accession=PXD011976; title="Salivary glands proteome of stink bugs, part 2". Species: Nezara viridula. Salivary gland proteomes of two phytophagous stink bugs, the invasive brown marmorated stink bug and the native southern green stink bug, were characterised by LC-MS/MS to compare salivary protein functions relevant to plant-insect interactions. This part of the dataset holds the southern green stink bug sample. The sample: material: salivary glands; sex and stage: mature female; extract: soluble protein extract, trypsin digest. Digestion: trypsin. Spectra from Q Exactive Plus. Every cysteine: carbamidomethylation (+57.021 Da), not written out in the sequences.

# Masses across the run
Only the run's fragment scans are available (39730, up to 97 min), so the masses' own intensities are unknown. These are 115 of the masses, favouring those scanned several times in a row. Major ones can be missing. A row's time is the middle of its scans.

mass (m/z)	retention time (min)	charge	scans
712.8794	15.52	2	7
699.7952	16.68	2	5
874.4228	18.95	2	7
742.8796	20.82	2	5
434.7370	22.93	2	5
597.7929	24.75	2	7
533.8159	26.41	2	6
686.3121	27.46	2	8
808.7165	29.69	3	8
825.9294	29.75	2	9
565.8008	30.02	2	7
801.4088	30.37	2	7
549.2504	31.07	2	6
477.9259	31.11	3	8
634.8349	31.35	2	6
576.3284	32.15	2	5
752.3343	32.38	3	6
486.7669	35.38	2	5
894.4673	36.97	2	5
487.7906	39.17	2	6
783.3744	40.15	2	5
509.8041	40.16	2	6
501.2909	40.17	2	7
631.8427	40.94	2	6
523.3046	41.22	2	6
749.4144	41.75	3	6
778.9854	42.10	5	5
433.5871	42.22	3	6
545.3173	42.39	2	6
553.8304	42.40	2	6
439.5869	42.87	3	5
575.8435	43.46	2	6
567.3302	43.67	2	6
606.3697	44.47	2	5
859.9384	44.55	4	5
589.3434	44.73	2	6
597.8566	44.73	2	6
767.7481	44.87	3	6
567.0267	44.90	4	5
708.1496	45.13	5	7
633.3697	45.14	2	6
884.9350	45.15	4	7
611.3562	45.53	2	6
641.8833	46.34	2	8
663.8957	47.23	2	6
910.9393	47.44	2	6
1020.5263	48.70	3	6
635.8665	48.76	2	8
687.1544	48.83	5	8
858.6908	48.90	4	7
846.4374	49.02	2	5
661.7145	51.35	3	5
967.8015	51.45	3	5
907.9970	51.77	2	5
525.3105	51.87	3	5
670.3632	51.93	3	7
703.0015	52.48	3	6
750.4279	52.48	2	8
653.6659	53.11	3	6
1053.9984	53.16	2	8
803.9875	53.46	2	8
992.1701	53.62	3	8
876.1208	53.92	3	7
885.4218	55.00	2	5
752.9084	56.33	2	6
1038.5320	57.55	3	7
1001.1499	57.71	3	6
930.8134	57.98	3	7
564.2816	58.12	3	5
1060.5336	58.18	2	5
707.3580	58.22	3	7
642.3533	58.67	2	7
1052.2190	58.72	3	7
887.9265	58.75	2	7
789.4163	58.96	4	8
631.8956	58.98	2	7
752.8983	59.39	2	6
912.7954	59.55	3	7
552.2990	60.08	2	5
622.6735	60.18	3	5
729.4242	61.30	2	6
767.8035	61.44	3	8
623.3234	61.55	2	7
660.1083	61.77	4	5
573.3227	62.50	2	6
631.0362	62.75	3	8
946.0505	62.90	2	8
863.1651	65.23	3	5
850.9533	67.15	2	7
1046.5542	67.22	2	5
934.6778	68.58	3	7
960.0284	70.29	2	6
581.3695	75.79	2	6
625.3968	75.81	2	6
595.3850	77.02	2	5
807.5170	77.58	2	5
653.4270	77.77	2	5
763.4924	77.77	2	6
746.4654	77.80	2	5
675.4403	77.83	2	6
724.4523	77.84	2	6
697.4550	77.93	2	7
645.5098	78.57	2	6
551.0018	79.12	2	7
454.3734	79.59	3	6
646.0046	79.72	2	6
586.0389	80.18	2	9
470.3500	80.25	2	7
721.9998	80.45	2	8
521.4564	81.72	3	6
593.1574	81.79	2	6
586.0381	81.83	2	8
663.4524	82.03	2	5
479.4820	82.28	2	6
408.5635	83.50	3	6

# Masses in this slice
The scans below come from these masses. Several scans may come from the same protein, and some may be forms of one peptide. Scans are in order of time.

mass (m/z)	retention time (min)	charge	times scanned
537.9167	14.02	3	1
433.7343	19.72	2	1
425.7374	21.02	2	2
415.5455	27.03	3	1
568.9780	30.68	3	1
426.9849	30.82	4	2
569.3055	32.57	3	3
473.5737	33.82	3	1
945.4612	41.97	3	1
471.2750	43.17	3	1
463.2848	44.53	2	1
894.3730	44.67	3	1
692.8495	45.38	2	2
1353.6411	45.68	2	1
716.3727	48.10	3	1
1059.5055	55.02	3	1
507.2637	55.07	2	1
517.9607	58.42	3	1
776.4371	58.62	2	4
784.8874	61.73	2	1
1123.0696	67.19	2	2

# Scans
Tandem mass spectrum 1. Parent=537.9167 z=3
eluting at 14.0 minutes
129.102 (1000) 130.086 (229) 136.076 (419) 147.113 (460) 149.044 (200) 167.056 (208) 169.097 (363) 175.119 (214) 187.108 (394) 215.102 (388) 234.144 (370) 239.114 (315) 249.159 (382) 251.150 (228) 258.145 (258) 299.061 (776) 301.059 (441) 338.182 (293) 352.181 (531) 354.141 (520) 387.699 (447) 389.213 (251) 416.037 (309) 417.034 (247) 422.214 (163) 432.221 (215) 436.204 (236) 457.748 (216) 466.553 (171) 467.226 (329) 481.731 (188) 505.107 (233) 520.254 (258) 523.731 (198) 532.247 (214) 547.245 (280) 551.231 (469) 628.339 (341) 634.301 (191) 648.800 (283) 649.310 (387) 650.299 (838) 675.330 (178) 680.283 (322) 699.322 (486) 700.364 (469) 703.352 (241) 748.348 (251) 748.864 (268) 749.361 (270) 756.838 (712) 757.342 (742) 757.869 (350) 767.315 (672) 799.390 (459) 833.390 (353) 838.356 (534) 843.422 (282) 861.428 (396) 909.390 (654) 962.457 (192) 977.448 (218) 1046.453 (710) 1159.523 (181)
Candidates:
1. VDTHIHAASCMNQK, high, 99%
Source protein: AMP deaminase (NEZAVI_LOCUS12726, A0A9P0MVR6)
Fragment ions:
| m/z | ion |
|---|---|
| 129.102 | y1-H2O |
| 757.342 | y13++ M+1 |
| 756.838 | y13++ |
| 1046.453 | y9 |
| 767.315 | y6 |
| 909.390 | y8 |
| 838.356 | y7 |
| 352.181 | b6++ |
| 354.141 | int. DTH |
| 699.322 | y12++ |
| 147.113 | y1 |
| 387.699 | b7++ |
| 187.108 | a2 |
| 215.102 | b2 |
| 467.226 | int. DTHI |
| 680.283 | y5 |
| 648.800 | y11++ |
| 258.145 | y2-NH3 |
| 520.254 | y4 |
| 389.213 | y3 |
| 703.352 | b6 |
| 130.086 | y1-NH3 |
| 532.247 | prec-NH3+++ |
| 523.731 | y9++ |
| 1159.523 | y10 |
| 466.553 | y12+++ |

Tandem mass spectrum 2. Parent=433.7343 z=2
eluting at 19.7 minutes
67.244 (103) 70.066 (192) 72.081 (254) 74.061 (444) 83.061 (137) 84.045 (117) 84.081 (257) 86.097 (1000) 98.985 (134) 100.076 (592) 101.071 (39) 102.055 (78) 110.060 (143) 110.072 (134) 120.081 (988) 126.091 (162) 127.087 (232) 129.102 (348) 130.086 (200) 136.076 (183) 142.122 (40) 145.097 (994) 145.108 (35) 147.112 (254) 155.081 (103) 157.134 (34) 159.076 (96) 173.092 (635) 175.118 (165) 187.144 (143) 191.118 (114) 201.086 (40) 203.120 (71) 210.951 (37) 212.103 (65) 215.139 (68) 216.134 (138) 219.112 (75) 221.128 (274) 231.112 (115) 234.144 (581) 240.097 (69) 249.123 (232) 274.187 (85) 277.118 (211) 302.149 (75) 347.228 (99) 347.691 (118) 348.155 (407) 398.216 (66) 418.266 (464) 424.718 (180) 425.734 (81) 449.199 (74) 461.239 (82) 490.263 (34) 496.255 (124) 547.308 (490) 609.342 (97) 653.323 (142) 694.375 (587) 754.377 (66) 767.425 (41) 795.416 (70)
Candidates:
1. ATFEAISK, high, 99%
Source protein: a variant or close relative of Small ribosomal subunit protein uS5 (NEZAVI_LOCUS8992, A0A9P0MK10)
Fragment ions:
| m/z | ion |
|---|---|
| 86.097 | Imm-L/I |
| 145.097 | a2 |
| 120.081 | Imm-F |
| 173.092 | b2 |
| 694.375 | y6 |
| 234.144 | y2 |
| 547.308 | y5 |
| 418.266 | y4 |
| 74.061 | Imm-T |
| 348.155 | int. FEA |
| 129.102 | y1-H2O |
| 221.128 | int. TF-CO |
| 84.081 | Imm-K-NH3 |
| 147.112 | y1 |
| 249.123 | int. TF |
| 277.118 | int. FE |
| 130.086 | y1-NH3 |
| 216.134 | y2-H2O |
| 347.691 | y6++ |
| 84.045 | Imm-E-H2O |
| 231.112 | int. TF-H2O |
| 155.081 | b2-H2O |
| 347.228 | y3 |
| 461.239 | int. FEAI |
| 102.055 | Imm-E |
| 302.149 | b3-H2O |
| 449.199 | b4 |
| 795.416 | y7 |
| 398.216 | y7++ |
| 201.086 | int. EA |

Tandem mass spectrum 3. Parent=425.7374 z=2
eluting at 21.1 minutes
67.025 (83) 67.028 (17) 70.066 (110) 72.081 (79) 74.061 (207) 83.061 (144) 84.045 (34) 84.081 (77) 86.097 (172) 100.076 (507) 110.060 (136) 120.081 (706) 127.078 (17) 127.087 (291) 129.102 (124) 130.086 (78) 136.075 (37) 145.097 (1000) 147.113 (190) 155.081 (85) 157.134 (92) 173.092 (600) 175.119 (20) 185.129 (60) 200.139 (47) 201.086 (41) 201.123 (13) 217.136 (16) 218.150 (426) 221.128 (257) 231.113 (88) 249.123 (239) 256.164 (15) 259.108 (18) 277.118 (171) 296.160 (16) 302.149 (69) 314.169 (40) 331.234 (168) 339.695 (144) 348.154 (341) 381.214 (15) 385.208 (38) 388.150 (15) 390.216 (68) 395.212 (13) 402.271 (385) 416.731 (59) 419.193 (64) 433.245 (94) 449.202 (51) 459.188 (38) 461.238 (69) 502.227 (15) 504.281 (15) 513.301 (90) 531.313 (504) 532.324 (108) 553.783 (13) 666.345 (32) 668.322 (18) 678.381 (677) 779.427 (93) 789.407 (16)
Candidates:
1. ATFEAIAK, high, 99%
Source protein: a variant or close relative of Small ribosomal subunit protein uS5 (NEZAVI_LOCUS8992, A0A9P0MK10)
Fragment ions:
| m/z | ion |
|---|---|
| 145.097 | a2 |
| 120.081 | Imm-F |
| 678.381 | y6 |
| 173.092 | b2 |
| 531.313 | y5 |
| 218.150 | y2 |
| 402.271 | y4 |
| 348.154 | int. FEA |
| 221.128 | int. TF-CO |
| 249.123 | int. TF |
| 74.061 | Imm-T |
| 147.113 | y1 |
| 86.097 | Imm-L/I |
| 277.118 | int. FE |
| 331.234 | y3 |
| 339.695 | y6++ |
| 129.102 | y1-H2O |
| 779.427 | y7 |
| 157.134 | int. AI-CO |
| 513.301 | y5-H2O |
| 231.113 | int. TF-H2O |
| 155.081 | b2-H2O |
| 130.086 | y1-NH3 |
| 84.081 | Imm-K-NH3 |
| 461.238 | int. FEAI |
| 302.149 | b3-H2O |
| 390.216 | y7++ |
| 185.129 | int. AI |
| 416.731 | prec-H2O++ |
| 449.202 | b4 |
| 200.139 | y2-H2O |
| 201.086 | int. EA |
| 314.169 | int. EAI |
| 385.208 | int. EAIA |
| 84.045 | Imm-E-H2O |
| 259.108 | int. FE-H2O |
| 296.160 | int. EAI-H2O |
| 502.227 | b5-H2O |
| 381.214 | y7-H2O++ |
| 256.164 | int. AIA |
| 201.123 | y2-NH3 |

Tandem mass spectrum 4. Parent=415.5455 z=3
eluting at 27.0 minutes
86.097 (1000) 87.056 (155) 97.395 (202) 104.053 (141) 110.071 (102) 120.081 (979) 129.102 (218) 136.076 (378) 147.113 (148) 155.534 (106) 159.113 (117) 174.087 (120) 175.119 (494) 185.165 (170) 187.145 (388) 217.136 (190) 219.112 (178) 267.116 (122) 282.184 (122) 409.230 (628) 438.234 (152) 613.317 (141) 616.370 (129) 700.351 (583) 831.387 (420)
Candidates:
1. NSVIMSGFPHR, fairly high, 90%
Source protein: AMP deaminase (NEZAVI_LOCUS12726, A0A9P0MVR6)
Fragment ions:
| m/z | ion |
|---|---|
| 86.097 | Imm-L/I |
| 120.081 | Imm-F |
| 409.230 | y3 |
| 700.351 | y6 |
| 175.119 | y1 |
| 831.387 | y7 |
| 87.056 | a1 |
| 104.053 | Imm-M |
| 613.317 | y5 |
| 174.087 | a2 |
| 110.071 | Imm-H |

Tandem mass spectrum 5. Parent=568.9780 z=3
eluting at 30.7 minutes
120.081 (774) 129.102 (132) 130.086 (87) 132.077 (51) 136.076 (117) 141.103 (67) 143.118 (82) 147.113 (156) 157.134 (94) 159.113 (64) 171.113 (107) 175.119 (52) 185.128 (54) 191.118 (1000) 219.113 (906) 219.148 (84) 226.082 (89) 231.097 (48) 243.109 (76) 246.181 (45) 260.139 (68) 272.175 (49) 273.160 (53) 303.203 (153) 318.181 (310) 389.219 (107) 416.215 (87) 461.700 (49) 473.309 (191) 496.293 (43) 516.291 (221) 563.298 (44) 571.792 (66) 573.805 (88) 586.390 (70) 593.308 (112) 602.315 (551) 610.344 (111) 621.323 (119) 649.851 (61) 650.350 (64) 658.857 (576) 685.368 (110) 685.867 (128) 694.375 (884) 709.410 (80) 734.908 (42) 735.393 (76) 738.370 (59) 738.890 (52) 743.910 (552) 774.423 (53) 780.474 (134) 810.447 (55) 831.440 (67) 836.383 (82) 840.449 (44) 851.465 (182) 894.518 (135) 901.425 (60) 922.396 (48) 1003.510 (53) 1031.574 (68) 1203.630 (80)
Candidates:
1. AFVAIGDHNGHIGLGVK, high, 99%
Source protein: Small ribosomal subunit protein uS5 (NEZAVI_LOCUS8992, A0A9P0MK10)
Fragment ions:
| m/z | ion |
|---|---|
| 191.118 | a2 |
| 219.113 | b2 |
| 694.375 | y14++ |
| 120.081 | Imm-F |
| 658.857 | y13++ |
| 743.910 | y15++ |
| 602.315 | y12++ |
| 318.181 | b3 |
| 516.291 | y10++ |
| 473.309 | y5 |
| 147.113 | y1 |
| 303.203 | y3 |
| 894.518 | y9 |
| 780.474 | y8 |
| 129.102 | y1-H2O |
| 685.867 | y14-NH3++ |
| 593.308 | y12-H2O++ |
| 685.368 | y14-H2O++ |
| 171.113 | int. VA |
| 389.219 | b4 |
| 157.134 | int. AI-CO |
| 573.805 | y11++ |
| 130.086 | y1-NH3 |
| 143.118 | int. VA-CO |
| 1203.630 | y12 |
| 735.393 | y15-NH3++ |
| 586.390 | y6 |
| 1031.574 | y10 |
| 650.350 | y13-NH3++ |
| 649.851 | y13-H2O++ |
| 185.128 | int. AI |
| 246.181 | y2 |
| 563.298 | prec-NH3+++ |
| 734.908 | y15-H2O++ |

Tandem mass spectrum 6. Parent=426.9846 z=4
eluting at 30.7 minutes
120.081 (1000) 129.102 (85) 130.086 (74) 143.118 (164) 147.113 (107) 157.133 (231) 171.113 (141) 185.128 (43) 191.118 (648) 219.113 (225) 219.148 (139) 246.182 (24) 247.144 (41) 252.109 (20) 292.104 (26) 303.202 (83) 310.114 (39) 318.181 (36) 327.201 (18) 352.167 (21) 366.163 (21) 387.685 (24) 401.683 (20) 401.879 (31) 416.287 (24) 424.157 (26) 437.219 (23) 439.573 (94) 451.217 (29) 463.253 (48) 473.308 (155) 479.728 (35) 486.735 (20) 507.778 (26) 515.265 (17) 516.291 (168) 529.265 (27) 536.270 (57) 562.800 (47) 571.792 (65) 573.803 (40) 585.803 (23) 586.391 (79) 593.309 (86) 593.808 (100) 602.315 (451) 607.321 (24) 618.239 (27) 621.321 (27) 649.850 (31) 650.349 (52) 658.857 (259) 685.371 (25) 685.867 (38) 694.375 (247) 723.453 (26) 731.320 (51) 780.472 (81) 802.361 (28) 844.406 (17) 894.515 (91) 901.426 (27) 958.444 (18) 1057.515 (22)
The same neutral mass as scan 5, at another charge and at about the same time. The peaks in common include scan 5's y6, y8, y9, y10++, y11++, y12++, y13++ and y14++.
Candidates:
1. AFVAIGDHNGHIGLGVK, high, 99%
Source protein: Small ribosomal subunit protein uS5 (NEZAVI_LOCUS8992, A0A9P0MK10)
Fragment ions:
| m/z | ion |
|---|---|
| 120.081 | Imm-F |
| 191.118 | a2 |
| 602.315 | y12++ |
| 658.857 | y13++ |
| 694.375 | y14++ |
| 157.133 | int. AI-CO |
| 219.113 | b2 |
| 516.291 | y10++ |
| 143.118 | int. VA-CO |
| 473.308 | y5 |
| 171.113 | int. VA |
| 219.148 | int. FV-CO |
| 147.113 | y1 |
| 593.808 | y12-NH3++ |
| 439.573 | y13+++ |
| 894.515 | y9 |
| 593.309 | y12-H2O++ |
| 129.102 | y1-H2O |
| 303.202 | y3 |
| 780.472 | y8 |
| 586.391 | y6 |
| 130.086 | y1-NH3 |
| 650.349 | y13-NH3++ |
| 463.253 | y14+++ |
| 185.128 | int. AI |
| 247.144 | int. FV |
| 573.803 | y11++ |
| 310.114 | int. GDH |
| 685.867 | y14-NH3++ |
| 318.181 | b3 |
| 649.850 | y13-H2O++ |
| 401.879 | y12+++ |
| 507.778 | y10-NH3++ |
| 723.453 | y7 |
| 424.157 | int. GDHN |
| 685.371 | y14-H2O++ |
| 416.287 | y4 |
| 246.182 | y2 |
| 252.109 | int. HN |
| 327.201 | int. GLGV |

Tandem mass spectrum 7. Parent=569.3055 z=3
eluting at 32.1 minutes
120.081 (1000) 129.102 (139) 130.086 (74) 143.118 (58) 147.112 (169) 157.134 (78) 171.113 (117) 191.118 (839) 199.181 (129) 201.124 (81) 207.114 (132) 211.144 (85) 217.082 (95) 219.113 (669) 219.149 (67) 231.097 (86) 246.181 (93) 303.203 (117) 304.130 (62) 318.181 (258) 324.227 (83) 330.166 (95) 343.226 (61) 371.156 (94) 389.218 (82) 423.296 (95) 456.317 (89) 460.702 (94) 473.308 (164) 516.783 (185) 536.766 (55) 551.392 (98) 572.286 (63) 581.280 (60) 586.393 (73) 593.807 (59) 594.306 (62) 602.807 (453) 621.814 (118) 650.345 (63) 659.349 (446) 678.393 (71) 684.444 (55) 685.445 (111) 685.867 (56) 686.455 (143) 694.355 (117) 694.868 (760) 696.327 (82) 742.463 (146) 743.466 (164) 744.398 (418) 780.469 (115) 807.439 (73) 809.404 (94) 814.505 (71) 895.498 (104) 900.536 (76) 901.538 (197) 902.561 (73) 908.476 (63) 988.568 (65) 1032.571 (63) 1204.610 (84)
Relative to scan 5, the neutral mass is about 0.98 Da heavier. Recurring here: scan 5's b3, b4, y1, y2, y3, y5, y6 and y8. Shifted by that mass, divided by the ion's charge: scan 5's y9 to 895.498, y10++ to 516.783, y12 to 1204.610, y12++ to 602.807, y13++ to 659.349.
Candidates:
1. AFVAIGDHN[Deamidated]GHIGLGVK, high, 99%
Source protein: Small ribosomal subunit protein uS5 (NEZAVI_LOCUS8992, A0A9P0MK10)
Fragment ions:
| m/z | ion |
|---|---|
| 120.081 | Imm-F |
| 191.118 | a2 |
| 694.868 | y14++ |
| 219.113 | b2 |
| 602.807 | y12++ |
| 659.349 | y13++ |
| 744.398 | y15++ |
| 318.181 | b3 |
| 516.783 | y10++ |
| 147.112 | y1 |
| 473.308 | y5 |
| 129.102 | y1-H2O |
| 303.203 | y3 |
| 171.113 | int. VA |
| 780.469 | y8 |
| 895.498 | y9 |
| 246.181 | y2 |
| 1204.610 | y12 |
| 389.218 | b4 |
| 130.086 | y1-NH3 |
| 586.393 | y6 |
| 650.345 | y13-H2O++ |
| 594.306 | y12-H2O++ M+1 |
| 593.807 | y12-H2O++ |
| 143.118 | int. VA-CO |
| 685.867 | y14-H2O++ |

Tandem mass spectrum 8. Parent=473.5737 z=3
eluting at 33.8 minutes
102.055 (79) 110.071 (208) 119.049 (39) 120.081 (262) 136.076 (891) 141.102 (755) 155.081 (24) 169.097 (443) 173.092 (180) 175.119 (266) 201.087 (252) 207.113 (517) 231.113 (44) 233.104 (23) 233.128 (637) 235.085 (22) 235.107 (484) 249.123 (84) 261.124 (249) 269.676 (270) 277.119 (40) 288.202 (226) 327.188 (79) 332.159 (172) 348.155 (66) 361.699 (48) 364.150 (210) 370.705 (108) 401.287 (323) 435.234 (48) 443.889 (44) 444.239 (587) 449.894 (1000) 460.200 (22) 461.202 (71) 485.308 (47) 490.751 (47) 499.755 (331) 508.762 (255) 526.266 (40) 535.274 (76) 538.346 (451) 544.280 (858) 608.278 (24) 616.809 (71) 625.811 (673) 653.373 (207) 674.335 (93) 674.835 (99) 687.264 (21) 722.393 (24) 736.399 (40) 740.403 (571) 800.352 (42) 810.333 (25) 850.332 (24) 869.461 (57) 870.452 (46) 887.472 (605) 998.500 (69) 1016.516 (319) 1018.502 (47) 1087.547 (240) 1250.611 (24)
Candidates:
1. APYAEFSDHLLR, high, 99%
Source protein: a variant or close relative of Small ribosomal subunit protein uS5 (NEZAVI_LOCUS8992, A0A9P0MK10)
Fragment ions:
| m/z | ion |
|---|---|
| 449.894 | y11+++ |
| 136.076 | Imm-Y |
| 544.280 | y9++ |
| 141.102 | a2 |
| 625.811 | y10++ |
| 233.128 | int. PY-CO |
| 887.472 | y7 |
| 444.239 | y7++ |
| 740.403 | y6 |
| 207.113 | int. YA-CO |
| 235.107 | int. YA |
| 538.346 | y4 |
| 169.097 | b2 |
| 499.755 | y8-H2O++ |
| 401.287 | y3 |
| 1016.516 | y8 |
| 269.676 | y4++ |
| 175.119 | y1 |
| 120.081 | Imm-F |
| 508.762 | y8++ |
| 201.087 | int. AE |
| 261.124 | int. PY |
| 1087.547 | y9 |
| 288.202 | y2 |
| 364.150 | int. YAE |
| 110.071 | Imm-H |
| 653.373 | y5 |
| 173.092 | int. AE-CO |
| 332.159 | b3 |
| 370.705 | y6++ |
| 674.835 | y11++ M+1 |
| 674.335 | y11++ |
| 249.123 | int. EF-CO |
| 327.188 | y5++ |
| 102.055 | Imm-E |
| 535.274 | y9-H2O++ |
| 616.809 | y10-H2O++ |
| 461.202 | int. PYAE |
| 998.500 | y8-H2O |
| 348.155 | int. AEF |
| 869.461 | y7-H2O |
| 435.234 | y7-H2O++ |
| 361.699 | y6-H2O++ |
| 870.452 | y7-NH3 |
| 277.119 | int. EF |
| 722.393 | y6-H2O |
| 1250.611 | y10 |

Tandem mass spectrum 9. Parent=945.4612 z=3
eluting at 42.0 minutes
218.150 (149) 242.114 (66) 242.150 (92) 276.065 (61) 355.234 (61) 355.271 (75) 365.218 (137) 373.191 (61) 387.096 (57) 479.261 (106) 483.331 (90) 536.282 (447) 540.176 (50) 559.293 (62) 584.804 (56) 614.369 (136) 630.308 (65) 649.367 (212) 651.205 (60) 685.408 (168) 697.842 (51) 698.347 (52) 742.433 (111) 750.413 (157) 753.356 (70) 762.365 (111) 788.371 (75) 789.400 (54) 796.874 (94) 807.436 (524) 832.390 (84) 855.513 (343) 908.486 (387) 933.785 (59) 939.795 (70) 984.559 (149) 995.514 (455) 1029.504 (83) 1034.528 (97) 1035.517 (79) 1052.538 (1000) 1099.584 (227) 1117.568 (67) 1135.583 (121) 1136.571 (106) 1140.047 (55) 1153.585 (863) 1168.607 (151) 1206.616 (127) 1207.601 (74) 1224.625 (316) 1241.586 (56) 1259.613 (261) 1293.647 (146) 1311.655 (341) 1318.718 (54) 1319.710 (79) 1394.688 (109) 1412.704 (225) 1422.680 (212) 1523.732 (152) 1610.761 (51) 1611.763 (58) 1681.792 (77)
Candidates:
1. KLLQMAGIEDCYTSATGSTGTLGNFAK, high, 99%
Source protein: a variant or close relative of Small ribosomal subunit protein uS5 (NEZAVI_LOCUS8992, A0A9P0MK10)
Fragment ions:
| m/z | ion |
|---|---|
| 1052.538 | y11 |
| 1153.585 | y12 |
| 807.436 | y8 |
| 995.514 | y10 |
| 536.282 | y5 |
| 908.486 | y9 |
| 855.513 | b8 |
| 1311.655 | y14 |
| 1224.625 | y13 |
| 1259.613 | b11 |
| 1099.584 | b10 |
| 1412.704 | y15 |
| 1422.680 | b12 |
| 649.367 | y6 |
| 685.408 | b6 |
| 750.413 | y7 |
| 1523.732 | b13 |
| 984.559 | b9 |
| 218.150 | y2 |
| 1293.647 | y14-H2O |
| 365.218 | y3 |
| 614.369 | b5 |
| 1206.616 | y13-H2O |
| 1135.583 | y12-H2O |
| 762.365 | b13++ |
| 742.433 | b7 |
| 1394.688 | y15-H2O |
| 479.261 | y4 |
| 1034.528 | y11-H2O |
| 796.874 | b14-H2O++ |
| 242.150 | int. LQ |
| 483.331 | b4 |
| 832.390 | b15-H2O++ |
| 1035.517 | y11-NH3 |
| 1681.792 | b15 |
| 355.271 | b3 |
| 1207.601 | y13-NH3 |
| 753.356 | b13-H2O++ |
| 939.795 | prec-NH3+++ |
| 630.308 | b11++ |
| 355.234 | int. LLQ |
| 276.065 | int. DC |
| 373.191 | int. LQM |
| 1611.763 | b14 M+1 |
| 698.347 | y15-NH3++ |
| 1610.761 | b14 |
| 697.842 | y15-H2O++ |
| 540.176 | int. DCYT |

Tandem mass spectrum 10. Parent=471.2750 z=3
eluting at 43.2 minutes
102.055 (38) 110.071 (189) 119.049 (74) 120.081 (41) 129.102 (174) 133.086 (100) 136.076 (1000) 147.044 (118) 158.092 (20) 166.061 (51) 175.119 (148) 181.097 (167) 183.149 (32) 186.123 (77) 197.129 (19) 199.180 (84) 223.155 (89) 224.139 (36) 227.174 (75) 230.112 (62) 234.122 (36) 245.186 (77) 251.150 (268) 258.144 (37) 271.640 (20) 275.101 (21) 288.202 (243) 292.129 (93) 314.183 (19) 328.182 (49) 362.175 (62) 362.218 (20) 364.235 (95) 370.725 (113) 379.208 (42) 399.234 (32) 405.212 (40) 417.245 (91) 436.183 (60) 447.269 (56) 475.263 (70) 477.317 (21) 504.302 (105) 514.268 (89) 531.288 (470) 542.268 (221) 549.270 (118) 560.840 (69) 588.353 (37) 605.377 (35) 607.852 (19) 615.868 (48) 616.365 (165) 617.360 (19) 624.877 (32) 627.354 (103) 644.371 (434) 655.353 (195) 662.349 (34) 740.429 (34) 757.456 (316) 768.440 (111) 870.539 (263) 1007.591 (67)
Candidates:
1. YQLHLLLNELR, high, 99%
Source protein: AMP deaminase (NEZAVI_LOCUS12726, A0A9P0MVR6)
Fragment ions:
| m/z | ion |
|---|---|
| 136.076 | Imm-Y |
| 531.288 | y4 |
| 644.371 | y5 |
| 757.456 | y6 |
| 251.150 | int. LH |
| 870.539 | y7 |
| 288.202 | y2 |
| 542.268 | b4 |
| 655.353 | b5 |
| 110.071 | Imm-H |
| 616.365 | y10-NH3++ |
| 175.119 | y1 |
| 768.440 | b6 |
| 504.302 | y8++ |
| 364.235 | int. LHL |
| 292.129 | b2 |
| 417.245 | y3 |
| 223.155 | int. LH-CO |
| 199.180 | int. LL-CO |
| 227.174 | int. LL |
| 560.840 | y9++ |
| 1007.591 | y8 |
| 328.182 | b5++ |
| 615.868 | y10-H2O++ |
| 379.208 | int. QLH |
| 405.212 | b3 |
| 102.055 | Imm-E |
| 740.429 | y6-NH3 |
| 399.234 | y3-H2O |
| 624.877 | y10++ |
| 275.101 | b2-NH3 |
| 477.317 | int. LHLL |
| 158.092 | y1-NH3 |
| 271.640 | b4++ |

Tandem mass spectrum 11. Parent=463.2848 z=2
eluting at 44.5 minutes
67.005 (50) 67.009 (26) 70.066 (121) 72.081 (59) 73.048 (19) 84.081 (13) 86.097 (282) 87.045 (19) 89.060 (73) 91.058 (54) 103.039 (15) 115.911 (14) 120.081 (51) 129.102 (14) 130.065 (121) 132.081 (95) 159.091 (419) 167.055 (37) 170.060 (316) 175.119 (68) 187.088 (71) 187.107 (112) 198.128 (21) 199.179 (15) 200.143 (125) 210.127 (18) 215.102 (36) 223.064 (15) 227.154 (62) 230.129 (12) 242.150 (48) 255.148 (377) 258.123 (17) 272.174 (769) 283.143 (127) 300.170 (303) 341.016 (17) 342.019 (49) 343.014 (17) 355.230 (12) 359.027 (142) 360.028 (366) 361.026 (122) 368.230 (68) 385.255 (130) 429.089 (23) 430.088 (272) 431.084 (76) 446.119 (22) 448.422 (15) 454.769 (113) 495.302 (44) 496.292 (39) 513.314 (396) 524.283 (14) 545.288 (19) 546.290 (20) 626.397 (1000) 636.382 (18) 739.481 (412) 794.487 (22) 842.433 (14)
Candidates:
1. WLIQIPR, medium, 70%
2. WIIQIPR, very low, 30%
The I/L forms fit the peaks equally well.
Source protein: AMP deaminase (NEZAVI_LOCUS12726, A0A9P0MVR6)
Fragment ions (best match):
| m/z | ion |
|---|---|
| 626.397 | y5 |
| 272.174 | y2 |
| 159.091 | Imm-W |
| 739.481 | y6 |
| 513.314 | y4 |
| 255.148 | y2-NH3 |
| 300.170 | b2 |
| 86.097 | Imm-L/I |
| 385.255 | y3 |
| 70.066 | Imm-P |
| 454.769 | prec-NH3++ |
| 368.230 | y3-NH3 |
| 175.119 | y1 |
| 242.150 | int. IQ |
| 495.302 | y4-H2O |
| 496.292 | y4-NH3 |
| 636.382 | b5-H2O |
| 524.283 | b4-NH3 |
| 355.230 | int. LIQ |

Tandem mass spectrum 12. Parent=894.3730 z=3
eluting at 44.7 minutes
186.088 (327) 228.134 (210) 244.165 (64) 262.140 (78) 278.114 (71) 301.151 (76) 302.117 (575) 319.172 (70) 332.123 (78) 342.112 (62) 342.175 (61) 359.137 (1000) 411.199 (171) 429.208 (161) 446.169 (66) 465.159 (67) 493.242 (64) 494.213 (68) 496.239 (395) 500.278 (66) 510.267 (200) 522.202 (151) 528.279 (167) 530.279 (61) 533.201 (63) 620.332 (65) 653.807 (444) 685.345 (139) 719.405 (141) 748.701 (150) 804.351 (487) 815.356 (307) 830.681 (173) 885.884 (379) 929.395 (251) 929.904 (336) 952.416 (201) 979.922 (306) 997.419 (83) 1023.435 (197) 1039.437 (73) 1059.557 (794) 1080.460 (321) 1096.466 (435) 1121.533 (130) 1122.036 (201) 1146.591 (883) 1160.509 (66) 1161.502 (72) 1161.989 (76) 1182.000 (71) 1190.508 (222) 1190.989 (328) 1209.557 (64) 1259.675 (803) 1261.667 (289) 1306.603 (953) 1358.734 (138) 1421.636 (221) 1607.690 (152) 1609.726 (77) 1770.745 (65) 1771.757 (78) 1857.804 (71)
Candidates:
1. [Acetyl]-MQGYNSTSYGEDPLGSHGFDFSDK, high, 99%
Source protein: Uncharacterized protein (NEZAVI_LOCUS8321, A0A9P0MMV0)
Fragment ions:
| m/z | ion |
|---|---|
| 359.137 | b3 |
| 1306.603 | y12 |
| 302.117 | b2 |
| 804.351 | y15++ |
| 653.807 | y12++ |
| 1096.466 | y10 |
| 496.239 | y4 |
| 885.884 | y16++ |
| 929.904 | y17++ M+1 |
| 186.088 | int. QG |
| 1080.460 | y20++ |
| 815.356 | y7 |
| 979.922 | y18++ |
| 929.395 | y17++ |
| 1190.508 | y22++ |
| 1421.636 | y13 |
| 952.416 | y8 |
| 1023.435 | y19++ |
| 1607.690 | y15 |
| 522.202 | b4 |
| 1771.757 | y16 M+1 |
| 262.140 | y2 |
| 1161.989 | y21++ |
| 1039.437 | y9 |
| 1857.804 | y17 |
| 1182.000 | y22-NH3++ |
| 278.114 | int. YN |
| 465.159 | int. YGED |
| 1770.745 | y16 |
| 1209.557 | y11 |
| 342.112 | b3-NH3 |

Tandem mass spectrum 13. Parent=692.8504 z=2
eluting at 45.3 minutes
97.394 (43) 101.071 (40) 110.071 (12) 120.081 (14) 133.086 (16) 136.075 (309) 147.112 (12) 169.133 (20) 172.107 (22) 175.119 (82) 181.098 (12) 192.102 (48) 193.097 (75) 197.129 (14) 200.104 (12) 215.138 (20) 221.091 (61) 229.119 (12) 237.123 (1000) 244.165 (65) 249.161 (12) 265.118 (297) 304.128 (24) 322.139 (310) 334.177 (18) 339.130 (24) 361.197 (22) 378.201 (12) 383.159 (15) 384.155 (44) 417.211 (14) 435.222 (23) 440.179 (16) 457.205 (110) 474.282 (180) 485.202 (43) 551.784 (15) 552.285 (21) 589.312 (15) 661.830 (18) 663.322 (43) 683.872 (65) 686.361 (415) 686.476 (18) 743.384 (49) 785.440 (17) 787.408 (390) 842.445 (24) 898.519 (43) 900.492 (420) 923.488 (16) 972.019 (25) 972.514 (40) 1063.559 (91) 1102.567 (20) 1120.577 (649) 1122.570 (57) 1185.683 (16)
Candidates:
1. TYGYLTPDLWR, high, 99%
Source protein: a variant or close relative of Small ribosomal subunit protein uS5 (NEZAVI_LOCUS8992, A0A9P0MK10)
Fragment ions:
| m/z | ion |
|---|---|
| 237.123 | a2 |
| 1120.577 | y9 |
| 900.492 | y7 |
| 686.361 | y5 |
| 787.408 | y6 |
| 322.139 | b3 |
| 136.075 | Imm-Y |
| 265.118 | b2 |
| 474.282 | y3 |
| 457.205 | a4 |
| 1063.559 | y8 |
| 175.119 | y1 |
| 193.097 | int. YG-CO |
| 221.091 | int. YG |
| 384.155 | int. YGY |
| 485.202 | b4 |
| 304.128 | b3-H2O |
| 435.222 | int. GYLT |
| 361.197 | y2 |
| 1102.567 | y9-H2O |
| 215.138 | int. LT |
| 334.177 | int. GYL |
| 551.784 | y9-H2O++ |
| 589.312 | y4 |
| 197.129 | int. LT-H2O |
| 378.201 | int. YLT |
| 229.119 | int. DL |

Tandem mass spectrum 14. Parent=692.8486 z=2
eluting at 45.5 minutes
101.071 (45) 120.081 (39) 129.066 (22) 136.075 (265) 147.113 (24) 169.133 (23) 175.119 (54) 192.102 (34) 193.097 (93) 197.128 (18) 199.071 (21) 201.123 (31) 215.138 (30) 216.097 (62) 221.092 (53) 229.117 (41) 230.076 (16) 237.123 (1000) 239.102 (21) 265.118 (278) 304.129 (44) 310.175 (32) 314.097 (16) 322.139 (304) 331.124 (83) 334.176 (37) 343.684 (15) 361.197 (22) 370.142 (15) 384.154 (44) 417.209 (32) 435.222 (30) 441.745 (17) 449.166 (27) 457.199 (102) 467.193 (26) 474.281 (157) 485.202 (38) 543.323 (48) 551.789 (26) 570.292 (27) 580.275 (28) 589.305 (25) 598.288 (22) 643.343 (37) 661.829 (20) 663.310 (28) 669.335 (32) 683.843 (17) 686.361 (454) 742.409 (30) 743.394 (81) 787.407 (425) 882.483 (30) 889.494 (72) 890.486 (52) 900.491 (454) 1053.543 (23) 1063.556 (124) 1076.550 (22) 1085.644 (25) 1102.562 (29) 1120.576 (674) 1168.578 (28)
Same precursor as scan 13 and at about the same time. Recurring here: that scan's y2, y3, y4, y5, y6, y7, y8 and y9.
Candidates:
1. TYGYLTPDLWR, high, 99%
Source protein: a variant or close relative of Small ribosomal subunit protein uS5 (NEZAVI_LOCUS8992, A0A9P0MK10)
Fragment ions:
| m/z | ion |
|---|---|
| 237.123 | a2 |
| 1120.576 | y9 |
| 686.361 | y5 |
| 900.491 | y7 |
| 787.407 | y6 |
| 322.139 | b3 |
| 265.118 | b2 |
| 136.075 | Imm-Y |
| 474.281 | y3 |
| 1063.556 | y8 |
| 193.097 | int. YG-CO |
| 175.119 | y1 |
| 221.092 | int. YG |
| 304.129 | b3-H2O |
| 384.154 | int. YGY |
| 229.117 | int. DL |
| 485.202 | b4 |
| 334.176 | int. GYL |
| 669.335 | y5-NH3 |
| 201.123 | int. DL-CO |
| 882.483 | y7-H2O |
| 215.138 | int. LT |
| 435.222 | int. GYLT |
| 1102.562 | y9-H2O |
| 580.275 | b5-H2O |
| 570.292 | a5 |
| 467.193 | b4-H2O |
| 551.789 | y9-H2O++ |
| 589.305 | y4 |
| 361.197 | y2 |
| 598.288 | b5 |
| 197.128 | int. LT-H2O |
| 683.843 | prec-H2O++ |
| 441.745 | y7-H2O++ |
| 343.684 | y5++ |

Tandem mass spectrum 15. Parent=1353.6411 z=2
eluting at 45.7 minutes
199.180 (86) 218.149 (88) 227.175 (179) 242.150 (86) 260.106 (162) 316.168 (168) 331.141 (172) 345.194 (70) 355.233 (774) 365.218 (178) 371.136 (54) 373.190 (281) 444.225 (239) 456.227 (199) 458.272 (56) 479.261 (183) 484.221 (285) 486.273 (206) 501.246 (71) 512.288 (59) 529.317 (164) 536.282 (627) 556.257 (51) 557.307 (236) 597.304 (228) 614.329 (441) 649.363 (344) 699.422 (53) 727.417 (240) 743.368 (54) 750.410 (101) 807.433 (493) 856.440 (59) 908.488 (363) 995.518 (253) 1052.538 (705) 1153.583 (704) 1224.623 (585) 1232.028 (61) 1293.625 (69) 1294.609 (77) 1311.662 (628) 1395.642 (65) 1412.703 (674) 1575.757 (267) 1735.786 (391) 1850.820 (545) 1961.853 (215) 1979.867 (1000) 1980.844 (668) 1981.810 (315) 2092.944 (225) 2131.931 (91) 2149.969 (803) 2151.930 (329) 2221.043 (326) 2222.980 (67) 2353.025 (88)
Against scan 9, the neutral mass is about 128.09 Da lighter. Recurring here: that scan's y8, y9, y10, y11, y12, y13, y14 and y15. Moved by the same mass: that scan's b3 to 227.175 (b2 here), b4 to 355.233 (b3 here), b5 to 486.273 (b4 here), b6 to 557.307 (b5 here), b7 to 614.329 (b6 here).
Candidates:
1. LLQMAGIEDCYTSATGSTGTLGNFAK, high, 99%
Source protein: a variant or close relative of Small ribosomal subunit protein uS5 (NEZAVI_LOCUS8992, A0A9P0MK10)
Fragment ions:
| m/z | ion |
|---|---|
| 1979.867 | y19 |
| 2149.969 | y21 |
| 355.233 | b3 |
| 1052.538 | y11 |
| 1153.583 | y12 |
| 1412.703 | y15 |
| 1311.662 | y14 |
| 536.282 | y5 |
| 1224.623 | y13 |
| 1850.820 | y18 |
| 807.433 | y8 |
| 614.329 | b6 |
| 1735.786 | y17 |
| 908.488 | y9 |
| 649.363 | y6 |
| 373.190 | int. LQM |
| 1575.757 | y16 |
| 995.518 | y10 |
| 727.417 | b7 |
| 444.225 | int. LQMA |
| 557.307 | b5 |
| 597.304 | b6-NH3 |
| 2092.944 | y20 |
| 1961.853 | y19-H2O |
| 486.273 | b4 |
| 479.261 | y4 |
| 227.175 | b2 |
| 365.218 | y3 |
| 331.141 | int. QMA |
| 529.317 | a5 |
| 260.106 | int. QM |
| 750.410 | y7 |
| 2131.931 | y21-H2O |
| 218.149 | y2 |
| 199.180 | a2 |
| 242.150 | int. LQ |
| 1294.609 | y14-NH3 |
| 1293.625 | y14-H2O |
| 1395.642 | b12 |
| 1232.028 | y24-NH3++ |
| 699.422 | a7 |

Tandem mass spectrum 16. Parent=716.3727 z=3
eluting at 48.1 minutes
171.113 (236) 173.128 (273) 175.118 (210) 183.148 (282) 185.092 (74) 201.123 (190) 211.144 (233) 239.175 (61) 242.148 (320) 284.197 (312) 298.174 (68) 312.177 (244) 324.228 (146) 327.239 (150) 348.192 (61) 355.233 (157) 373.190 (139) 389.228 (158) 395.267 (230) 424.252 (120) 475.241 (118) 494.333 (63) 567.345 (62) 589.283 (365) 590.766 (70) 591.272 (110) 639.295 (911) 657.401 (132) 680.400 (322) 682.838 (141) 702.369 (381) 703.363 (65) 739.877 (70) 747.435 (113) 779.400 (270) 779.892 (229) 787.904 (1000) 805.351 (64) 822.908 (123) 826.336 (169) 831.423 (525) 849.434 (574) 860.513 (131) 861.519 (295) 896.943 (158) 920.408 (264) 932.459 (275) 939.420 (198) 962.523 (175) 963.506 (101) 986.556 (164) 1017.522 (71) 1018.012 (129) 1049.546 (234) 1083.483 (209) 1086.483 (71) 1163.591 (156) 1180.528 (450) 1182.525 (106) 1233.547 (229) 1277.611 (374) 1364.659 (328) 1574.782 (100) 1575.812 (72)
Candidates:
1. IGIAMSPLSNNSLFLNYHR, high, 99%
Source protein: AMP deaminase (NEZAVI_LOCUS12726, A0A9P0MVR6)
Fragment ions:
| m/z | ion |
|---|---|
| 787.904 | y13++ |
| 849.434 | y6 |
| 831.423 | y14++ |
| 702.369 | y5 |
| 589.283 | y4 |
| 1364.659 | y11 |
| 242.148 | int. GIA |
| 284.197 | b3 |
| 183.148 | int. PL-CO |
| 932.459 | y16++ |
| 173.128 | int. LS-CO |
| 779.400 | y13-NH3++ |
| 312.177 | y2 |
| 171.113 | b2 |
| 1049.546 | y8 |
| 211.144 | int. PL |
| 175.118 | y1 |
| 201.123 | int. LS |
| 962.523 | y7 |
| 896.943 | y15++ |
| 355.233 | b4 |
| 1163.591 | y9 |
| 327.239 | a4 |
| 682.838 | y11++ |
| 373.190 | int. GIAM |
| 822.908 | y14-NH3++ |
| 475.241 | y3 |
| 185.092 | int. SP |
| 1017.522 | y18++ |
| 298.174 | int. SPL |
| 348.192 | int. SLF |

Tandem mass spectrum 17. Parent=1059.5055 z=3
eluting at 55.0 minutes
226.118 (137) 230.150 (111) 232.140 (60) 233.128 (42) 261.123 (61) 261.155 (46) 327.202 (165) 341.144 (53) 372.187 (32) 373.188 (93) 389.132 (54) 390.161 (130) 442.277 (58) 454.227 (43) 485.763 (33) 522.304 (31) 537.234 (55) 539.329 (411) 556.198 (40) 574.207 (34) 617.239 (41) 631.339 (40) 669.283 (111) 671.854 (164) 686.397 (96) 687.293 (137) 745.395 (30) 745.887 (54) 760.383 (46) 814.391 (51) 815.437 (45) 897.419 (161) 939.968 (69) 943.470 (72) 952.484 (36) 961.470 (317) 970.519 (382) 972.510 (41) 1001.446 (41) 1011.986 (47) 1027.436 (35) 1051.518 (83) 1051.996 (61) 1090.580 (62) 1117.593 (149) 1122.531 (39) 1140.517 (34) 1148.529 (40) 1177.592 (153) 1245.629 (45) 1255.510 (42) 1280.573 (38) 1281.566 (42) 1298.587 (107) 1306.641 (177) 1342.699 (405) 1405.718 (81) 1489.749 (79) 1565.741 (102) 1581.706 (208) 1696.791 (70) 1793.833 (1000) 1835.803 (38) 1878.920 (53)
Candidates:
1. GGGGDTELPNEISAPYEFPQFPIEQIENK, fairly high, 90%
Source protein: AMP deaminase (NEZAVI_LOCUS12726, A0A9P0MVR6)
Fragment ions:
| m/z | ion |
|---|---|
| 1342.699 | y11 |
| 970.519 | y8 |
| 671.854 | y11++ |
| 1117.593 | y9 |
| 687.293 | b8 |
| 669.283 | b8-H2O |
| 1298.587 | b14 |
| 373.188 | int. FPQ |
| 1489.749 | y12 |
| 939.968 | y15++ |
| 537.234 | int. PYEF |
| 1878.920 | y15 |
| 341.144 | int. PNE |
| 760.383 | y6 |
| 261.155 | y2 |
| 1245.629 | y10 |
| 454.227 | int. ELPN |
| 1281.566 | b14-NH3 |
| 631.339 | y5 |
| 556.198 | b7-H2O |
| 1280.573 | b14-H2O |
| 1027.436 | b11 |
| 574.207 | b7 |
| 1140.517 | b12 |
| 485.763 | y8++ |
| 372.187 | y3-H2O |
| 745.395 | y12++ |

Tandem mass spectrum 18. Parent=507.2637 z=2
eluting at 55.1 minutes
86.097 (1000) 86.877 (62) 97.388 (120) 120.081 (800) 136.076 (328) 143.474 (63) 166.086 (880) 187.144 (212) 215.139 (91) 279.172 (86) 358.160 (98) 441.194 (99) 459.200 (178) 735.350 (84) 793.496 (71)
Candidates:
1. TLEDIYLF, high, 98%
Source protein: Small ribosomal subunit protein uS5 (NEZAVI_LOCUS8992, A0A9P0MK10)
Fragment ions:
| m/z | ion |
|---|---|
| 86.097 | Imm-L/I |
| 166.086 | y1 |
| 120.081 | Imm-F |
| 136.076 | Imm-Y |
| 187.144 | a2 |
| 459.200 | b4 |
| 441.194 | b4-H2O |
| 358.160 | int. LED |
| 215.139 | b2 |
| 279.172 | y2 |
| 735.350 | b6 |

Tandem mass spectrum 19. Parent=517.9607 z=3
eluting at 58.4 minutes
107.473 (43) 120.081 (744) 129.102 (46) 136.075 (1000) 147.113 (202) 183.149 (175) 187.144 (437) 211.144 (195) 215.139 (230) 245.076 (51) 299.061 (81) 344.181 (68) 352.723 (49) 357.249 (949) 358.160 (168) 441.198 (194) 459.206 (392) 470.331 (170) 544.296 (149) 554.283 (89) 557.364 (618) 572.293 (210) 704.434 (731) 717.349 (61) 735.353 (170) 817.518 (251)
Compared with scan 18, this peptide measures about 538.35 Da heavier. Shared peaks include scan 18's b2, b4 and b6. Moved by the same mass: scan 18's y1 to 704.434 (y6 here), y2 to 817.518 (y7 here).
Candidates:
1. TLEDIYLFSLPIK, high, 99%
Source protein: Small ribosomal subunit protein uS5 (NEZAVI_LOCUS8992, A0A9P0MK10)
Fragment ions:
| m/z | ion |
|---|---|
| 136.075 | Imm-Y |
| 357.249 | y3 |
| 120.081 | Imm-F |
| 704.434 | y6 |
| 557.364 | y5 |
| 187.144 | a2 |
| 459.206 | b4 |
| 817.518 | y7 |
| 215.139 | b2 |
| 572.293 | b5 |
| 147.113 | y1 |
| 211.144 | int. LP |
| 441.198 | b4-H2O |
| 183.149 | int. LP-CO |
| 470.331 | y4 |
| 735.353 | b6 |
| 358.160 | int. LED |
| 544.296 | a5 |
| 554.283 | b5-H2O |
| 344.181 | b3 |
| 717.349 | b6-H2O |
| 245.076 | int. ED |
| 352.723 | y6++ |
| 129.102 | y1-H2O |

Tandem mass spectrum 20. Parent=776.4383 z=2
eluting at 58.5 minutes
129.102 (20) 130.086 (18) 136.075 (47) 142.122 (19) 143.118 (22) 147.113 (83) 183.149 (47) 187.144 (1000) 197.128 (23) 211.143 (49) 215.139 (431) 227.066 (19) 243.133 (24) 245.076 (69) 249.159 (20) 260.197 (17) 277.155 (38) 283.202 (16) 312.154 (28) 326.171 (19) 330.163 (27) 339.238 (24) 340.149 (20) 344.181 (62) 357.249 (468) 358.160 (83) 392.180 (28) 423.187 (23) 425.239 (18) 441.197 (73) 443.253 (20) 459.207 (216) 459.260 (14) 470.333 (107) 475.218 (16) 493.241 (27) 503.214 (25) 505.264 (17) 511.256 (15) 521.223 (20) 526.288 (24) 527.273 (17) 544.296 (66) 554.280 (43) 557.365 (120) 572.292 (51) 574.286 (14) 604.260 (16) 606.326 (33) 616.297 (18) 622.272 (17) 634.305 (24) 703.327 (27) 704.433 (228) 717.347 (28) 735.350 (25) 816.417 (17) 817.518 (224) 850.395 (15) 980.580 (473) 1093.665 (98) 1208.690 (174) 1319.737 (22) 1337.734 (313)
The same neutral mass as scan 19, in a different charge state and at about the same time. Recurring here: scan 19's b5, b6, y1, y3, y4, y5, y6 and y7.
Candidates:
1. TLEDIYLFSLPIK, high, 99%
Source protein: Small ribosomal subunit protein uS5 (NEZAVI_LOCUS8992, A0A9P0MK10)
Fragment ions:
| m/z | ion |
|---|---|
| 187.144 | a2 |
| 980.580 | y8 |
| 357.249 | y3 |
| 215.139 | b2 |
| 1337.734 | y11 |
| 704.433 | y6 |
| 817.518 | y7 |
| 459.207 | b4 |
| 1208.690 | y10 |
| 557.365 | y5 |
| 470.333 | y4 |
| 1093.665 | y9 |
| 147.113 | y1 |
| 358.160 | int. LED |
| 441.197 | b4-H2O |
| 245.076 | int. ED |
| 544.296 | a5 |
| 344.181 | b3 |
| 572.292 | b5 |
| 211.143 | int. LP |
| 136.075 | Imm-Y |
| 183.149 | int. LP-CO |
| 554.280 | b5-H2O |
| 277.155 | int. IY |
| 717.347 | b6-H2O |
| 392.180 | int. DIY |
| 735.350 | b6 |
| 339.238 | y3-H2O |
| 243.133 | int. LE |
| 197.128 | b2-H2O |
| 340.149 | int. LED-H2O |
| 129.102 | y1-H2O |
| 521.223 | int. EDIY |
| 249.159 | int. IY-CO |
| 326.171 | b3-H2O |
| 227.066 | int. ED-H2O |
| 130.086 | y1-NH3 |
| 260.197 | y2 |
| 505.264 | int. DIYL |
| 511.256 | int. YLFS |

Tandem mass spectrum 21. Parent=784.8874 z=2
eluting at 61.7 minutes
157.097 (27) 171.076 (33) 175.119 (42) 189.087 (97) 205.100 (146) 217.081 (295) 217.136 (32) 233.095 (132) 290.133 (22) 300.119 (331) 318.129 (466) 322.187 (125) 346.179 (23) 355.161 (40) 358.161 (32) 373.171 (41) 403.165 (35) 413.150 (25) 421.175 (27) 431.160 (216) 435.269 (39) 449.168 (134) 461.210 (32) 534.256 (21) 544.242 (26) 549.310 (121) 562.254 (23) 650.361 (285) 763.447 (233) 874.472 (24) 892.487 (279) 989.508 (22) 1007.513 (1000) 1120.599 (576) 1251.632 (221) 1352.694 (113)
Candidates:
1. SETMIDELTNIFR, high, 99%
Source protein: AMP deaminase (NEZAVI_LOCUS12726, A0A9P0MVR6)
Fragment ions:
| m/z | ion |
|---|---|
| 1007.513 | y8 |
| 1120.599 | y9 |
| 318.129 | b3 |
| 300.119 | b3-H2O |
| 217.081 | b2 |
| 650.361 | y5 |
| 892.487 | y7 |
| 763.447 | y6 |
| 1251.632 | y10 |
| 431.160 | b4-H2O |
| 205.100 | int. TM-CO |
| 449.168 | b4 |
| 233.095 | int. TM |
| 322.187 | y2 |
| 549.310 | y4 |
| 1352.694 | y11 |
| 189.087 | a2 |
| 175.119 | y1 |
| 435.269 | y3 |
| 358.161 | int. IDE |
| 421.175 | a4 |
| 544.242 | b5-H2O |
| 874.472 | y7-H2O |
| 562.254 | b5 |
| 346.179 | int. TMI |
| 989.508 | y8-H2O |
| 290.133 | a3 |
| 534.256 | a5 |

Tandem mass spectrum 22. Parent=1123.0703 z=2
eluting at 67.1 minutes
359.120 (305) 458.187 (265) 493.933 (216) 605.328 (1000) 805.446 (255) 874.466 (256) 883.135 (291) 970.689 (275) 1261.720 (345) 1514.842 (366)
Candidates:
1. DQDVEGSPVSEILASIPVFDK, fairly high, 90%
Source protein: AMP deaminase (NEZAVI_LOCUS12726, A0A9P0MVR6)
Fragment ions:
| m/z | ion |
|---|---|
| 605.328 | y5 |
| 1514.842 | y14 |
| 359.120 | b3 |
| 458.187 | b4 |
| 805.446 | y7 |

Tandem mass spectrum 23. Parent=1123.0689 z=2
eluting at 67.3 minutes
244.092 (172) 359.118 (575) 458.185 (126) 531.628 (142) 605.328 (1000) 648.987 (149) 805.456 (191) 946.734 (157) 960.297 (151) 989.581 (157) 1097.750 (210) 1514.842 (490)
Same precursor as scan 22 and at about the same time. Recurring here: that scan's b3, b4, y5, y7 and y14.
Candidates:
1. DQDVEGSPVSEILASIPVFDK, fairly high, 90%
Source protein: AMP deaminase (NEZAVI_LOCUS12726, A0A9P0MVR6)
Fragment ions:
| m/z | ion |
|---|---|
| 605.328 | y5 |
| 359.118 | b3 |
| 1514.842 | y14 |
| 805.456 | y7 |
| 244.092 | b2 |
| 458.185 | b4 |

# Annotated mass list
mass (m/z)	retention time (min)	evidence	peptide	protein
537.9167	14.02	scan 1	VDTHIHAASCMNQK	AMP deaminase (A0A9P0MVR6)
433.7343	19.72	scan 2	ATFEAISK	a variant or close relative of Small ribosomal subunit protein uS5 (A0A9P0MK10)
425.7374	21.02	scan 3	ATFEAIAK	a variant or close relative of Small ribosomal subunit protein uS5 (A0A9P0MK10)
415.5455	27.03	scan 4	NSVIMSGFPHR	AMP deaminase (A0A9P0MVR6)
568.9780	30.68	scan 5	AFVAIGDHNGHIGLGVK	Small ribosomal subunit protein uS5 (A0A9P0MK10)
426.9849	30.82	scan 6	AFVAIGDHNGHIGLGVK	Small ribosomal subunit protein uS5 (A0A9P0MK10)
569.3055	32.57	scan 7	AFVAIGDHN[Deamidated]GHIGLGVK	Small ribosomal subunit protein uS5 (A0A9P0MK10)
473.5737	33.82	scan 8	APYAEFSDHLLR	a variant or close relative of Small ribosomal subunit protein uS5 (A0A9P0MK10)
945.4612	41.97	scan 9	KLLQMAGIEDCYTSATGSTGTLGNFAK	a variant or close relative of Small ribosomal subunit protein uS5 (A0A9P0MK10)
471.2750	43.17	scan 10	YQLHLLLNELR	AMP deaminase (A0A9P0MVR6)
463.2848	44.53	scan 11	WLIQIPR (I or L uncertain)	AMP deaminase (A0A9P0MVR6)
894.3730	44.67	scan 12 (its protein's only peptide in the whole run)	[Acetyl]-MQGYNSTSYGEDPLGSHGFDFSDK	Uncharacterized protein (A0A9P0MMV0) (rests on one peptide)
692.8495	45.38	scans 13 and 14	TYGYLTPDLWR	a variant or close relative of Small ribosomal subunit protein uS5 (A0A9P0MK10)
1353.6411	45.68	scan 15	LLQMAGIEDCYTSATGSTGTLGNFAK	a variant or close relative of Small ribosomal subunit protein uS5 (A0A9P0MK10)
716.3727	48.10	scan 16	IGIAMSPLSNNSLFLNYHR	AMP deaminase (A0A9P0MVR6)
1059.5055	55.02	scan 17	GGGGDTELPNEISAPYEFPQFPIEQIENK	AMP deaminase (A0A9P0MVR6)
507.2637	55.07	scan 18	TLEDIYLF	Small ribosomal subunit protein uS5 (A0A9P0MK10)
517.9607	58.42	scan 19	TLEDIYLFSLPIK	Small ribosomal subunit protein uS5 (A0A9P0MK10)
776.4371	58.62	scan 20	TLEDIYLFSLPIK	Small ribosomal subunit protein uS5 (A0A9P0MK10)
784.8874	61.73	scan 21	SETMIDELTNIFR	AMP deaminase (A0A9P0MVR6)
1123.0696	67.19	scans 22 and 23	DQDVEGSPVSEILASIPVFDK	AMP deaminase (A0A9P0MVR6)

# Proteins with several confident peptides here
- Scans 1, 4, 10, 11, 16, 17, 21, 22 and 23: 8 peptides of AMP deaminase (NEZAVI_LOCUS12726, A0A9P0MVR6). These scans cover residues 16-65, 267-277, 296-309, 451-457, 609-627, 681-691 and 725-737 of its 747 residues.
- Scans 2, 3, 5, 6, 7, 8, 9, 13, 14, 15, 18, 19 and 20: 9 peptides of Small ribosomal subunit protein uS5 (NEZAVI_LOCUS8992, A0A9P0MK10) or of its close relatives.